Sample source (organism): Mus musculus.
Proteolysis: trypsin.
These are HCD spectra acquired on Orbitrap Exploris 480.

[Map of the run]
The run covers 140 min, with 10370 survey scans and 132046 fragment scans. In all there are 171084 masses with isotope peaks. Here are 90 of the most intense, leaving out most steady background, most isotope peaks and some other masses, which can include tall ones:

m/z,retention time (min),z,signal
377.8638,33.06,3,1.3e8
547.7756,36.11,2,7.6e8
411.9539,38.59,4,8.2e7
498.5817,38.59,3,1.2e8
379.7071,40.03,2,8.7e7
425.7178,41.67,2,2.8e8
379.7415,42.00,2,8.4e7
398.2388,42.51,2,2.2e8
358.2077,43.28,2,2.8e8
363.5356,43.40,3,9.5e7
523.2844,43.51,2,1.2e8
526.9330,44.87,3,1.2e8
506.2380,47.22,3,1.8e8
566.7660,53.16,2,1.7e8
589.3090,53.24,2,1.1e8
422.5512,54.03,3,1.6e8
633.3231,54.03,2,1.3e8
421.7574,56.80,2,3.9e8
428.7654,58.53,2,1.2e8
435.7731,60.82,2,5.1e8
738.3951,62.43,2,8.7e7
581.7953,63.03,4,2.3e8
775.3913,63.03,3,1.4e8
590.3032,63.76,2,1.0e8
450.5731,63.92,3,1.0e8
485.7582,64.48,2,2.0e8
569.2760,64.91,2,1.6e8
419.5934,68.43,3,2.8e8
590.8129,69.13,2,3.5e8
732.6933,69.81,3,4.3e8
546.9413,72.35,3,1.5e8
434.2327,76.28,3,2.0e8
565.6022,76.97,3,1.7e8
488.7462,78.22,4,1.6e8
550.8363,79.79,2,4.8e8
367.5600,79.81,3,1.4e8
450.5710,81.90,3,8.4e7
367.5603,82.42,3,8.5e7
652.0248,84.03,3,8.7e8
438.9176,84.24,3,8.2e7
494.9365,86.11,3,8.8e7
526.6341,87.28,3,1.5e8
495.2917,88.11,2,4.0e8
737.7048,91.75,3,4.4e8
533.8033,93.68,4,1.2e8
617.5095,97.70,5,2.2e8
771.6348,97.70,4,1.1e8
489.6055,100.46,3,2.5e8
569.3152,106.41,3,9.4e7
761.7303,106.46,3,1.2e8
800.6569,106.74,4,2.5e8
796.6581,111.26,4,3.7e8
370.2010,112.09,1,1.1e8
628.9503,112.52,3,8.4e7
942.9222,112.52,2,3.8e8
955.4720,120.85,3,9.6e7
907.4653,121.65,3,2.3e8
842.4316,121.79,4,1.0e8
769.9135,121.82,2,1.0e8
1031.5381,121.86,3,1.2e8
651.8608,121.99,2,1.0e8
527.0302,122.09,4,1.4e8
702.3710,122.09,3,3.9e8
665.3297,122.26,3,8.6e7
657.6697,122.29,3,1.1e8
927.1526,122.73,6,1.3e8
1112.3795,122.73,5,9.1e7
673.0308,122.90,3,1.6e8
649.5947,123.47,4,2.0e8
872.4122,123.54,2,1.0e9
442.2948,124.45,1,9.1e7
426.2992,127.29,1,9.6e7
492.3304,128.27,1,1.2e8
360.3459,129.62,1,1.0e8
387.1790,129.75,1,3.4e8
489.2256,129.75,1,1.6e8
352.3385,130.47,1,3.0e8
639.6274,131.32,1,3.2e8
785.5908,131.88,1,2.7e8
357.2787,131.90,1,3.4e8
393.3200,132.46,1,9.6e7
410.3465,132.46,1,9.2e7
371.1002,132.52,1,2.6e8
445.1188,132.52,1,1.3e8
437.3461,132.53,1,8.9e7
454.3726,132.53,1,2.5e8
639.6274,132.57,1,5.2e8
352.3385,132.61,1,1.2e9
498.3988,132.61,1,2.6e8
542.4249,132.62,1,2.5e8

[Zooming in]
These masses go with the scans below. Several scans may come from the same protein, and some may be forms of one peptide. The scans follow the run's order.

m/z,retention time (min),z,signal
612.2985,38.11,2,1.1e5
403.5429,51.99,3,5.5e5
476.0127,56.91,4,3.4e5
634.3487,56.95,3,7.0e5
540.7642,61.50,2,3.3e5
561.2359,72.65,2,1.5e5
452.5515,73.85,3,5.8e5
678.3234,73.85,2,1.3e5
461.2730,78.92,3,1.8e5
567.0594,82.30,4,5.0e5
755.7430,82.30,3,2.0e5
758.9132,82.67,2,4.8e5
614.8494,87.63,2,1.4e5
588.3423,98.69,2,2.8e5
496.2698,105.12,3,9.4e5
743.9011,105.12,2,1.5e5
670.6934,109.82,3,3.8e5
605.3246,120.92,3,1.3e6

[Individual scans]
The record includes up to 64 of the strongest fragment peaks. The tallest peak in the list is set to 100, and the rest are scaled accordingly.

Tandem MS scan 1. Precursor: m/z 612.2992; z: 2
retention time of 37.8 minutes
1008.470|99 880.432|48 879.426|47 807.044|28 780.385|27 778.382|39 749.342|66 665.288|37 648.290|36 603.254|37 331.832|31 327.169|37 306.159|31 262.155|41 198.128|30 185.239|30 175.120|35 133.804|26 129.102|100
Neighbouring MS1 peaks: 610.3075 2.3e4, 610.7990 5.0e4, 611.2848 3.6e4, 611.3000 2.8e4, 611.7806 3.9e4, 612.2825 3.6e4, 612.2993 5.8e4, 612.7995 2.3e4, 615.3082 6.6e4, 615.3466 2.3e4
Assignments: 1008.470 = y8 | 880.432 = y7 M+1 | 879.426 = y7 | 778.382 = y6 | 665.288 = y5 | 327.169 = b3-H2O | 175.120 = y1 | 306.159 = y2
Candidate sequences:
#1 SKETLTEEMR [very high]
From: Protein phosphatase 1 regulatory subunit 21 (Ppp1r21, Q3TDD9)

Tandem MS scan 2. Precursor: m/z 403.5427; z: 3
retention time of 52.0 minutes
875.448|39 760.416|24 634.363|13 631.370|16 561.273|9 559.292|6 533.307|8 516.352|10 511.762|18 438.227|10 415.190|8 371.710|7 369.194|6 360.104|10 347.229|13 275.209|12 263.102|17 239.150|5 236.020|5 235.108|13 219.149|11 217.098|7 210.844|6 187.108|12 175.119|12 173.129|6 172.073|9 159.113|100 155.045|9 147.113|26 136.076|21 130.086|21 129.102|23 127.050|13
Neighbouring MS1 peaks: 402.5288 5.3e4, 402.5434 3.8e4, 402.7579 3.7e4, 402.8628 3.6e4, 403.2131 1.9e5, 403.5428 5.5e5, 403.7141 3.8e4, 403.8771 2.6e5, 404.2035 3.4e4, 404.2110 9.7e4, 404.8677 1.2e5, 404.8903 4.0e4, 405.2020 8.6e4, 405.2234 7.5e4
Assignments: 159.113 = a2 | 875.448 = y7 | 147.113 = y1 | 760.416 = y6 | 129.102 = y1-H2O | 130.086 = y1-NH3 | 511.762 = y8²⁺ | 263.102 = int(FD) | 235.108 = int(FD-CO) | 187.108 = b2 | 275.209 = y2 | 438.227 = y7²⁺ | 516.352 = y4 | 360.104 = int(DED) | 371.710 = y6-H2O²⁺
Candidate sequences:
#1 SVFDEDLQKK [very high]
From: Protein phosphatase 1 regulatory subunit 21 (Ppp1r21, Q3TDD9)

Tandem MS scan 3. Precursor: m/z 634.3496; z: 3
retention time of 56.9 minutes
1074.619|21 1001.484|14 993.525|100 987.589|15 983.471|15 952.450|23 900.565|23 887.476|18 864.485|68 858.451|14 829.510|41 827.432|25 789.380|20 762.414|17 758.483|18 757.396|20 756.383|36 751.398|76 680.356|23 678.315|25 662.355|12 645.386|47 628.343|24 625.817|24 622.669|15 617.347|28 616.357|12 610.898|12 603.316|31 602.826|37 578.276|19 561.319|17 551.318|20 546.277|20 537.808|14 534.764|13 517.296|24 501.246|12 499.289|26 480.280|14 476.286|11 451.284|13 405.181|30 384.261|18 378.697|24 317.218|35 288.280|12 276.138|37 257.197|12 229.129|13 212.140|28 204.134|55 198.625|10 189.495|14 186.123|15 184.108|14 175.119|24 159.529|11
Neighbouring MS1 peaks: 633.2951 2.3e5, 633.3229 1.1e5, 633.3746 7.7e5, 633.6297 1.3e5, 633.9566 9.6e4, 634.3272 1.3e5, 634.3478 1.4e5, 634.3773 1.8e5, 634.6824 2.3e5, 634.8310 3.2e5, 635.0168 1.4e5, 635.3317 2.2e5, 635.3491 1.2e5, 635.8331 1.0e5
Assignments: 645.386 = y5 | 829.510 = y7 | 756.383 = b7 | 499.289 = b5 | 827.432 = b8 | 628.343 = precursor-H2O³⁺ | 517.296 = y4 | 378.697 = b7²⁺ | 900.565 = y8 | 1074.619 = y10 | 757.396 = b15²⁺ | 758.483 = y6 | 384.261 = b4 | 987.589 = y9 | 983.471 = b10-H2O | 186.123 = b2 | 858.451 = y16²⁺ | 537.808 = y10²⁺ | 1001.484 = b10 | 501.246 = b10²⁺ | 257.197 = a3
Candidate sequences:
#1 KGVVDEQASSAALKEQLK [very high]
From: Protein phosphatase 1 regulatory subunit 21 (Ppp1r21, Q3TDD9)
Probably co-isolated: M(+15.99)KEIAEAYLGK/2 at m/z 634.83, with 204.134 = y2 | 276.138 = b2 | 317.218 = y3 | 405.181 = b3 | 480.280 = y4 | 551.318 = y5 | 680.356 = y6 | 751.398 = y7 | 789.380 = b7 | 864.485 = y8 | 993.525 = y9

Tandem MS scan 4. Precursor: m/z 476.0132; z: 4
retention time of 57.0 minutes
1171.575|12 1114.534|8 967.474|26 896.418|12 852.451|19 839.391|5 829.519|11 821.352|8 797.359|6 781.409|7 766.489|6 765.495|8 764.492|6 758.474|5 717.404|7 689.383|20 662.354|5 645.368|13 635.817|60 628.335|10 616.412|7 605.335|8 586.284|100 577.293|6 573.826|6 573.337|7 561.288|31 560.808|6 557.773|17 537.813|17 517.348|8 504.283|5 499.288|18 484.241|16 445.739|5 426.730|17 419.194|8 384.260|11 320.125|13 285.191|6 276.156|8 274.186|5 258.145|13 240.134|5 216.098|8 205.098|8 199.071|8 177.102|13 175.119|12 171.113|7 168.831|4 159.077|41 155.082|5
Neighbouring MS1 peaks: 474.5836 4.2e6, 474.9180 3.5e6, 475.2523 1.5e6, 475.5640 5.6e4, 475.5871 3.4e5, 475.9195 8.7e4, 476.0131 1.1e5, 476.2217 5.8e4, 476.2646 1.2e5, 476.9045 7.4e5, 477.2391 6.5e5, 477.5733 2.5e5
The same neutral mass as scan 3, at another charge and at about the same time. The peaks in common include that scan's b4, b5, y6, y7 and y10²⁺.
Assignments: 499.288 = b5 | 537.813 = y10²⁺ | 384.260 = b4 | 829.519 = y7 | 628.335 = b6 | 573.337 = y11²⁺ | 285.191 = b3 | 758.474 = y6
Candidate sequences:
#1 KGVVDEQASSAALKEQLK [high]
From: Protein phosphatase 1 regulatory subunit 21 (Ppp1r21, Q3TDD9)
Probably co-isolated: SAVGFDYKGEVEK/3 at m/z 476.90, with 159.077 = b2 | 258.145 = b3 | 276.156 = y2 | 561.288 = y5 | 689.383 = y6 | 852.451 = y7 | 967.474 = y8

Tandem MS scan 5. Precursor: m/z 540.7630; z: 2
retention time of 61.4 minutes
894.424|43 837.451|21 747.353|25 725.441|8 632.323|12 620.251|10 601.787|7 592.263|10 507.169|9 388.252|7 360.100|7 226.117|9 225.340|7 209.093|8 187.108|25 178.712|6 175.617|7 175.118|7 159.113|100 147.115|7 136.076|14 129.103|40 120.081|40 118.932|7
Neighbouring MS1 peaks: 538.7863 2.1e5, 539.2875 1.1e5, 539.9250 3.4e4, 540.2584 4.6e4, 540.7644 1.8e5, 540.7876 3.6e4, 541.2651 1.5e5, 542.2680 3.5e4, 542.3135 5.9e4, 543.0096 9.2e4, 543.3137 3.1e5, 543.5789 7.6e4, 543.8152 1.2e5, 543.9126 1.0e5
Relative to scan 2, the neutral mass is about 128.09 Da lighter. Recurring here: that scan's b2 and y1. Moved by the same mass: that scan's y4 to 388.252 (y3 here), y6 to 632.323 (y5 here), y7 to 747.353 (y6 here).
Assignments: 159.113 = a2 | 894.424 = y7 | 129.103 = y1-H2O | 120.081 = immonium F | 187.108 = b2 | 747.353 = y6 | 632.323 = y5 | 388.252 = y3 | 147.115 = y1
Candidate sequences:
#1 SVFDEDLQK [very high]
From: Protein phosphatase 1 regulatory subunit 21 (Ppp1r21, Q3TDD9)

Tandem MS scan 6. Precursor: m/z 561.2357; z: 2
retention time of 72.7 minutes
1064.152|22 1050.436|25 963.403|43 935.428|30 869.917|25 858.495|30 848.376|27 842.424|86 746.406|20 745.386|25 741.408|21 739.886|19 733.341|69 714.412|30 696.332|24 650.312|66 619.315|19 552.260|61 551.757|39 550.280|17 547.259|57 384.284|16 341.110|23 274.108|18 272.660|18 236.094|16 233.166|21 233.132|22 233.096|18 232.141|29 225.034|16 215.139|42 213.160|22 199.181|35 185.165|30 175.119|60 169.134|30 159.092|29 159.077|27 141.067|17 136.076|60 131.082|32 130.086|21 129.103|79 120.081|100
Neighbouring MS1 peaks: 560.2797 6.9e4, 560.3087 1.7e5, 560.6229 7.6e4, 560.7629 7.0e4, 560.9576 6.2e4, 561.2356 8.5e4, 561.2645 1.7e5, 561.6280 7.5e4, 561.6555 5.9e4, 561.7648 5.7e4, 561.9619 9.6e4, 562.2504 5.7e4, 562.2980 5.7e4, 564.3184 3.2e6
Assignments: 733.341 = y5 | 175.119 = y1 | 547.259 = y4 | 963.403 = y7 | 131.082 = a2 | 232.141 = y2 | 159.092 = immonium W | 848.376 = y6 | 159.077 = b2 | 1050.436 = y8 | 274.108 = b3 | 141.067 = b2-H2O
Candidate sequences:
#1 ASDDWWEGR [very high]
From: SLIT-ROBO Rho GTPase-activating protein 2 (Srgap2, Q91Z67)

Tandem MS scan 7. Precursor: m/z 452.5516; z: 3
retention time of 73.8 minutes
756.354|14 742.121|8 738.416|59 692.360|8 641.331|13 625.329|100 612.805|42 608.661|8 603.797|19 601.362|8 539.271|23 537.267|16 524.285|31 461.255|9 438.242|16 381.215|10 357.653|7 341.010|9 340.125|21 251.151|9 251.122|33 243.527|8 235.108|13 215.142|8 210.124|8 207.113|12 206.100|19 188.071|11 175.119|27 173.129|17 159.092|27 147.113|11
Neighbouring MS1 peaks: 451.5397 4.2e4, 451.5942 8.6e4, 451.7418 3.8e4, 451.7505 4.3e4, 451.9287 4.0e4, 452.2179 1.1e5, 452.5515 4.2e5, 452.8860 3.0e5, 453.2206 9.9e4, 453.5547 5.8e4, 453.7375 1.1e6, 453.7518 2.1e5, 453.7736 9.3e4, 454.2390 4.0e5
Assignments: 625.329 = y5 | 738.416 = y6 | 612.805 = y10²⁺ | 251.122 = a2 | 524.285 = y4 | 175.119 = y1 | 539.271 = y9²⁺ | 340.125 = int(SDH) | 603.797 = y10-H2O²⁺ | 438.242 = y7²⁺ | 235.108 = int(FS) | 207.113 = int(FS-CO) | 251.151 = int(HL)
Candidate sequences:
#1 MFSDHLTSYVR [very high]
From: Protein phosphatase 1 regulatory subunit 21 (Ppp1r21, Q3TDD9)

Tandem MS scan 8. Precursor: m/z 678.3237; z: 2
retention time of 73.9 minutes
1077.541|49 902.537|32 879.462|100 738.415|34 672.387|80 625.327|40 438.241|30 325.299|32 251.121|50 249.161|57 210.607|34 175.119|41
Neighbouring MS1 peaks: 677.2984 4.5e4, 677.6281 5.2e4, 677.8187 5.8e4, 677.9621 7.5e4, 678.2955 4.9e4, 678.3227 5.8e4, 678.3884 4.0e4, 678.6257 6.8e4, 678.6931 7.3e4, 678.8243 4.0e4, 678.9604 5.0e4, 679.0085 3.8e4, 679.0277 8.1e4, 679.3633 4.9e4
The same neutral mass as scan 7, in a different charge state and at about the same time. Shared peaks include scan 7's y1, y5, y6 and y7²⁺.
Assignments: 251.121 = a2 | 1077.541 = y9 | 175.119 = y1 | 625.327 = y5 | 738.415 = y6 | 438.241 = y7²⁺
Candidate sequences:
#1 MFSDHLTSYVR [very high]
From: Protein phosphatase 1 regulatory subunit 21 (Ppp1r21, Q3TDD9)

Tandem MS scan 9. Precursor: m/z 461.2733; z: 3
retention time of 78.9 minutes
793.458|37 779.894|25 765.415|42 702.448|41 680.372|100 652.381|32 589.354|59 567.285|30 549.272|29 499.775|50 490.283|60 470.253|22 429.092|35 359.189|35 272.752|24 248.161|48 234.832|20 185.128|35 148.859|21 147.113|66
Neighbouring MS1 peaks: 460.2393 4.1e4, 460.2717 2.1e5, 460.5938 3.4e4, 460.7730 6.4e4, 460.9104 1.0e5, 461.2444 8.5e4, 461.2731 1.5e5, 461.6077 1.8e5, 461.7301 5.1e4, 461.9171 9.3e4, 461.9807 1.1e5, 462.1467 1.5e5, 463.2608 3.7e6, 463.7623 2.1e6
Assignments: 680.372 = b6 | 147.113 = y1 | 490.283 = y4 | 589.354 = y5 | 248.161 = y2 | 702.448 = y6 | 793.458 = b7 | 359.189 = y3-H2O | 652.381 = a6 | 567.285 = b5 | 549.272 = b5-H2O
Candidate sequences:
#1 ERPPSLLVIETK [very high]
From: U2 snRNP-associated SURP motif-containing protein (U2surp, Q6NV83)

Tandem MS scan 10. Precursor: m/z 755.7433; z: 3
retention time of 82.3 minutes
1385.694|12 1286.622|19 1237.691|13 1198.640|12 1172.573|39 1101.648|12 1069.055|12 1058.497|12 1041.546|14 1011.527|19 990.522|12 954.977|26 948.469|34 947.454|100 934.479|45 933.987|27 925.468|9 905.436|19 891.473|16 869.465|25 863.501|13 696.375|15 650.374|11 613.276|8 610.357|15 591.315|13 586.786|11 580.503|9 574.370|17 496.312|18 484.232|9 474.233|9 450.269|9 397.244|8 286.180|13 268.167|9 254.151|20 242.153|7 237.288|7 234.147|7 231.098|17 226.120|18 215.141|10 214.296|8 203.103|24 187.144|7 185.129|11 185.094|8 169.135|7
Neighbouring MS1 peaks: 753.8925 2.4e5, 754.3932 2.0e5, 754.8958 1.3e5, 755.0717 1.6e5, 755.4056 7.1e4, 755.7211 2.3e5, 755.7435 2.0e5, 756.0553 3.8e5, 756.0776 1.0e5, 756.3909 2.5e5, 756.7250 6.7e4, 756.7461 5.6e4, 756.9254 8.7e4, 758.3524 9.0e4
Assignments: 933.987 = y17²⁺ | 869.465 = y16²⁺ | 574.370 = y5 | 610.357 = y11-H2O²⁺ | 1237.691 = y11 | 286.180 = b3 | 990.522 = y18²⁺ | 185.129 = b2 | 268.167 = b3-H2O | 925.468 = y17-NH3²⁺
Candidate sequences:
#1 LATLETEAAQHQAVIDGLTRK [high]
From: Protein phosphatase 1 regulatory subunit 21 (Ppp1r21, Q3TDD9)

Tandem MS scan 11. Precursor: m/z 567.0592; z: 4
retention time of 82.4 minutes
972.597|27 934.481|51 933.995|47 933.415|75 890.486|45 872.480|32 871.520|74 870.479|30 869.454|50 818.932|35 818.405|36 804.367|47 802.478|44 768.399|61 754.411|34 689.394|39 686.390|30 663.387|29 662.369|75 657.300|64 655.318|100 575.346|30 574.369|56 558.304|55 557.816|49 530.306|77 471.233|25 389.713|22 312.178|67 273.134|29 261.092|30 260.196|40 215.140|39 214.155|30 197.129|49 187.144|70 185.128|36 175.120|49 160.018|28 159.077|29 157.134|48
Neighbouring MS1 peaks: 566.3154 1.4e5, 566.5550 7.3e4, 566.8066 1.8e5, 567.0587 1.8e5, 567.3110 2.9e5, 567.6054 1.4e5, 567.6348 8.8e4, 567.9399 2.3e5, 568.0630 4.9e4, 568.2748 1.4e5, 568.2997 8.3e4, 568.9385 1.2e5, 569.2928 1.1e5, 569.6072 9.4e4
Same neutral mass as scan 10, in a different charge state and at about the same time. Recurring here: scan 10's b2, y5, y16²⁺ and y17²⁺.
Assignments: 574.369 = y5 | 869.454 = y16²⁺ | 157.134 = a2 | 933.995 = y17²⁺ | 802.478 = y7 | 689.394 = y6 | 185.128 = b2 | 818.932 = y15²⁺ | 754.411 = y14²⁺ | 972.597 = y9
Candidate sequences:
#1 LATLETEAAQHQAVIDGLTRK [high]
From: Protein phosphatase 1 regulatory subunit 21 (Ppp1r21, Q3TDD9)

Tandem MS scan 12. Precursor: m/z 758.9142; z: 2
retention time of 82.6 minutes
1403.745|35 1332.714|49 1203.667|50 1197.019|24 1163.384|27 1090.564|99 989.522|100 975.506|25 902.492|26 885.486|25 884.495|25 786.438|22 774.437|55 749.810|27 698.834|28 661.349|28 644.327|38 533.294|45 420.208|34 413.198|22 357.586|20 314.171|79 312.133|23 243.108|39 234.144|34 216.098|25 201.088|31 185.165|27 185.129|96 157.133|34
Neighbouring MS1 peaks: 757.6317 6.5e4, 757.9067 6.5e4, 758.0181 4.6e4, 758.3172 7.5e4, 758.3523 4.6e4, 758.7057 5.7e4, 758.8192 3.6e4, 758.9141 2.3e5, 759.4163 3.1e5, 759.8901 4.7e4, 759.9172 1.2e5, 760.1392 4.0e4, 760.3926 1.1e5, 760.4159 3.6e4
Assignments: 989.522 = y9 | 1090.564 = y10 | 185.129 = b2 | 314.171 = b3 | 774.437 = y7 | 1203.667 = y11 | 1332.714 = y12 | 533.294 = y5 | 644.327 = y6-NH3 | 1403.745 = y13 | 157.133 = a2 | 234.144 = y2 | 420.208 = y4 | 201.088 = int(AE) | 661.349 = y6 | 902.492 = y8 | 884.495 = y8-H2O | 216.098 = int(SQ)
Candidate sequences:
#1 IAELTSQLQLADSK [very high]
From: Protein phosphatase 1 regulatory subunit 21 (Ppp1r21, Q3TDD9)

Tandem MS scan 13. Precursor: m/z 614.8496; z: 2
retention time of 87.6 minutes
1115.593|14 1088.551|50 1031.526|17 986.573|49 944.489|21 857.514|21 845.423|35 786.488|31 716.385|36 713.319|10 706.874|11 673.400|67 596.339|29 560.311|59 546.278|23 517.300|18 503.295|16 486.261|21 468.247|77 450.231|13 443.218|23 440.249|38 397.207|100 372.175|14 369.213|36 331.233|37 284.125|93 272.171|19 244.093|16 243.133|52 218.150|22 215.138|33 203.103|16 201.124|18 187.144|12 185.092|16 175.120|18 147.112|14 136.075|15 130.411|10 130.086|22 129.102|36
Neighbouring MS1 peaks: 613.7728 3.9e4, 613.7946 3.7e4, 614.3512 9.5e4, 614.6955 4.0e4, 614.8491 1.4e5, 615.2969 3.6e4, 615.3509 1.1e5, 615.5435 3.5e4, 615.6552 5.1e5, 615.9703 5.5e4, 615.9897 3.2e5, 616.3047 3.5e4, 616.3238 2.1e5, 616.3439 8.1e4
Assignments: 673.400 = y7 | 560.311 = y6 | 243.133 = b2 | 986.573 = y10 | 215.138 = a2 | 786.488 = y8 | 443.218 = b4 | 486.261 = y5-NH3 | 857.514 = y9 | 175.120 = y1 | 503.295 = y5 | 372.175 = b3 | 1115.593 = y11
Candidate sequences:
#1 LEEAILGSIGAR [very high]
From: Dedicator of cytokinesis protein 7 (Dock7, Q8R1A4)
Probably co-isolated: TTIVENVGSVEGLAYHR/3 at m/z 615.66, with 203.103 = b2 | 546.278 = y4 | 716.385 = y6 | 845.423 = y7 | 1031.526 = y9 | 1088.551 = y10

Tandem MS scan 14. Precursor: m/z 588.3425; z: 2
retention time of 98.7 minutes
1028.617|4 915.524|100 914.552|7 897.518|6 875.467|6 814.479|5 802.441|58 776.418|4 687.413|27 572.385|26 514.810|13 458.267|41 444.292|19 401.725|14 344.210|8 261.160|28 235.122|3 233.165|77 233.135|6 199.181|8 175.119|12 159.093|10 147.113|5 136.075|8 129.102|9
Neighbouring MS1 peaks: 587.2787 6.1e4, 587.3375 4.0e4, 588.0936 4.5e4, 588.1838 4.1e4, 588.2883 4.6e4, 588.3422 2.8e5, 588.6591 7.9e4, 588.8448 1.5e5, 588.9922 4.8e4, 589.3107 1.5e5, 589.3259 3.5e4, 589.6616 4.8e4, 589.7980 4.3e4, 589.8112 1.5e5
Assignments: 915.524 = y8 | 233.165 = a2 | 802.441 = y7 | 458.267 = y8²⁺ | 261.160 = b2 | 687.413 = y6 | 572.385 = y5 | 444.292 = y4 | 401.725 = y7²⁺ | 514.810 = y9²⁺ | 175.119 = y1 | 344.210 = y6²⁺ | 897.518 = y8-H2O | 1028.617 = y9
Candidate sequences:
#1 FIIDDKGVLR [very high]
From: Peroxiredoxin-4 (Prdx4, O08807)

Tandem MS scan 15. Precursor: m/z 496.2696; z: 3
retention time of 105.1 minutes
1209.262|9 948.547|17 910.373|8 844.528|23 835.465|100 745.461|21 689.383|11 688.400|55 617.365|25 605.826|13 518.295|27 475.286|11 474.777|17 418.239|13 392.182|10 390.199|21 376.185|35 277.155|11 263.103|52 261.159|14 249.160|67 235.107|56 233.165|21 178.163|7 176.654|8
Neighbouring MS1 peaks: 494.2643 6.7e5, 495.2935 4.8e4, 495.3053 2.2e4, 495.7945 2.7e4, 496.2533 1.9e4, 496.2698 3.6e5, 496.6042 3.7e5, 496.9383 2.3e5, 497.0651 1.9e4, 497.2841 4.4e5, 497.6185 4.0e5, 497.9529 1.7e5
Assignments: 835.465 = y7 | 249.160 = a2 | 235.107 = int(DF-CO) | 688.400 = y6 | 263.103 = int(DF) | 376.185 = int(LDF) | 518.295 = y4 | 617.365 = y5 | 390.199 = y3 | 233.165 = int(FI-CO) | 948.547 = y8 | 474.777 = y8²⁺ | 261.159 = int(FI) | 418.239 = y7²⁺ | 605.826 = y10²⁺ | 277.155 = b2 | 392.182 = b3
Candidate sequences:
#1 YLDFIFAVKNEK [very high]
From: Lysosome-associated membrane glycoprotein 2 (Lamp2, P17047)

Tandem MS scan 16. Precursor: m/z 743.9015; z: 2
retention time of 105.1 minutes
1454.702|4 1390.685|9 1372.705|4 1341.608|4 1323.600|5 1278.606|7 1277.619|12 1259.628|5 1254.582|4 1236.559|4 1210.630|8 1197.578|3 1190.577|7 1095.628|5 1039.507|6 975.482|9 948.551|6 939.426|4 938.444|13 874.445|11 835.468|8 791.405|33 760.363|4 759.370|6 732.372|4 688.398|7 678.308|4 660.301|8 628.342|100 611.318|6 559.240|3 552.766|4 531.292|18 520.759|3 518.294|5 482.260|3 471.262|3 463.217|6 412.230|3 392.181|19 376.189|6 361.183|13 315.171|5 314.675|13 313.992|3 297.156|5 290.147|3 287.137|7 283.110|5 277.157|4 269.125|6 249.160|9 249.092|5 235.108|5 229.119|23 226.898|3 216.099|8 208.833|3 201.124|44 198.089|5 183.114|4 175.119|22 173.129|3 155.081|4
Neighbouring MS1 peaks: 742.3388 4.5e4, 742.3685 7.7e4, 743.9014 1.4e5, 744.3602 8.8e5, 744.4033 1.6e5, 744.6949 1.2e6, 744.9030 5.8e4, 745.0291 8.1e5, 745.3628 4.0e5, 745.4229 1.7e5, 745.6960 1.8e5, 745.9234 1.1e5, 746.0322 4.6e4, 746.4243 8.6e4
The same neutral mass as scan 15, at another charge and at about the same time. Recurring here: scan 15's b2, b3, y4, y6, y7 and y8.
Assignments: 392.181 = b3 | 249.160 = a2 | 835.468 = y7 | 1210.630 = y10 | 688.398 = y6 | 948.551 = y8 | 518.294 = y4 | 1095.628 = y9 | 277.157 = b2
Candidate sequences:
#1 YLDFIFAVKNEK [high]
From: Lysosome-associated membrane glycoprotein 2 (Lamp2, P17047)
Probably co-isolated: DLYANTVLSGGTTM(+15.99)YPGIADR/3 at m/z 744.36, with 175.119 = y1 | 229.119 = b2 | 290.147 = y2 | 361.183 = y3 | 463.217 = b4 | 531.292 = y5 | 628.342 = y6 | 678.308 = b6 | 791.405 = y7 | 938.444 = y8 | 1254.582 = y12 | 1341.608 = y13 | 1454.702 = y14

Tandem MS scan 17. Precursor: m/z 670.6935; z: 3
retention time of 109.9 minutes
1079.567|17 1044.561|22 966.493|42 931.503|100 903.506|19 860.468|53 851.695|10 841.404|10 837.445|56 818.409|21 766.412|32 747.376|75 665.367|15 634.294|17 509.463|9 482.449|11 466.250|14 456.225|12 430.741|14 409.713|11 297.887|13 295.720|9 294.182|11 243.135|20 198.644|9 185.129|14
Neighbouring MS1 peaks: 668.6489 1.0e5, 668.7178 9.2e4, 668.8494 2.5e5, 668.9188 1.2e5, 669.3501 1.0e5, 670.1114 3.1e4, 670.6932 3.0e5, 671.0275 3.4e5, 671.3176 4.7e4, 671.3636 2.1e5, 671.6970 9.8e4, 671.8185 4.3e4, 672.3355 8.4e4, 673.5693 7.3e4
Assignments: 931.503 = b8 | 747.376 = b6 | 837.445 = y8 | 860.468 = b7 | 966.493 = y9 | 766.412 = y7 | 243.135 = int(LE) | 903.506 = a8 | 634.294 = b5 | 1079.567 = y10 | 665.367 = y6 | 466.250 = b8²⁺ | 185.129 = int(LA) | 430.741 = b7²⁺ | 294.182 = y2
Candidate sequences:
#1 ARNEYLLALEATNASVFK [very high]
From: SLIT-ROBO Rho GTPase-activating protein 2 (Srgap2, Q91Z67)

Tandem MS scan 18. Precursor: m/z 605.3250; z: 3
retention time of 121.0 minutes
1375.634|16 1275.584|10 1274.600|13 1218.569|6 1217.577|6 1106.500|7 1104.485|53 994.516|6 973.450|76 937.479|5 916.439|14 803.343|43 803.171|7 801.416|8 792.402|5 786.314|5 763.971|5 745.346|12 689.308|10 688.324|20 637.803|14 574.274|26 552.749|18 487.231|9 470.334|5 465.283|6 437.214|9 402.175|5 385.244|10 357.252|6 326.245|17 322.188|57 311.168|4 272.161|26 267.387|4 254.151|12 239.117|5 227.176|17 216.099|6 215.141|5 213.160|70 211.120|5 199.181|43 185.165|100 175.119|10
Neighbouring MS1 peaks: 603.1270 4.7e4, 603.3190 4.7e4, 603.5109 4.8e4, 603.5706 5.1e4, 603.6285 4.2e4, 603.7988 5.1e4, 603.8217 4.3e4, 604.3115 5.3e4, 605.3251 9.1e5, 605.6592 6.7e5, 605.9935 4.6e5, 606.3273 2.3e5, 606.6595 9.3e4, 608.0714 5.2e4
Assignments: 185.165 = a2 | 973.450 = y8 | 213.160 = b2 | 322.188 = y2 | 1104.485 = y9 | 803.343 = y6 | 199.181 = int(LL-CO) | 272.161 = int(LTG) | 574.274 = y4 | 688.324 = y12²⁺ | 552.749 = y9²⁺ | 227.176 = int(LL) | 326.245 = b3 | 1375.634 = y12 | 637.803 = y11²⁺ | 916.439 = y7 | 1274.600 = y11 | 254.151 = int(LTG-H2O) | 385.244 = int(LLTG) | 175.119 = y1 | 689.308 = y5 | 437.214 = y3 | 487.231 = y8²⁺ | 801.416 = y14²⁺ | 1217.577 = y10 | 402.175 = y6²⁺ | 786.314 = y6-NH3 | 215.141 = int(LT) | 792.402 = y14-H2O²⁺
Candidate sequences:
#1 IVLLTGLMGINDHDFR [very high]
From: Pyrin and HIN domain-containing protein 1 (Pyhin1, Q8BV49) (or a close relative)

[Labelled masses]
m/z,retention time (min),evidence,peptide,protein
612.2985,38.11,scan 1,SKETLTEEMR,Ppp1r21
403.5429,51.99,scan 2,SVFDEDLQKK,Ppp1r21
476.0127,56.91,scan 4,KGVVDEQASSAALKEQLK,Ppp1r21
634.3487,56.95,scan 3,KGVVDEQASSAALKEQLK,Ppp1r21
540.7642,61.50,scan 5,SVFDEDLQK,Ppp1r21
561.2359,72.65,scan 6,ASDDWWEGR,Srgap2
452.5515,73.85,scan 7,MFSDHLTSYVR,Ppp1r21
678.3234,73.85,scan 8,MFSDHLTSYVR,Ppp1r21
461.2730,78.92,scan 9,ERPPSLLVIETK,U2surp
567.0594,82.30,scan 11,LATLETEAAQHQAVIDGLTRK,Ppp1r21
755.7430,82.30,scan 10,LATLETEAAQHQAVIDGLTRK,Ppp1r21
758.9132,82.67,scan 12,IAELTSQLQLADSK,Ppp1r21
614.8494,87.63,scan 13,LEEAILGSIGAR,Dock7
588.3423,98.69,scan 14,FIIDDKGVLR,Prdx4
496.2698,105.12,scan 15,YLDFIFAVKNEK,Lamp2
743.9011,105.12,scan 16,YLDFIFAVKNEK,Lamp2
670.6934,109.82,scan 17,ARNEYLLALEATNASVFK,Srgap2
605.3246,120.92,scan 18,IVLLTGLMGINDHDFR,Pyhin1 (or a close relative)

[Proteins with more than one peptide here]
- Scans 1, 2, 3, 4, 5, 7, 8, 10, 11 and 12: 7 peptides of Protein phosphatase 1 regulatory subunit 21 (Ppp1r21, Q3TDD9). These scans cover residues 29-46, 106-115, 144-164, 341-351, 675-688 and 709-718 of its 780 residues.
- Scans 6 and 17: 2 peptides of SLIT-ROBO Rho GTPase-activating protein 2 (Srgap2, Q91Z67). These scans cover residues 249-266 and 761-769 of its 1071 residues.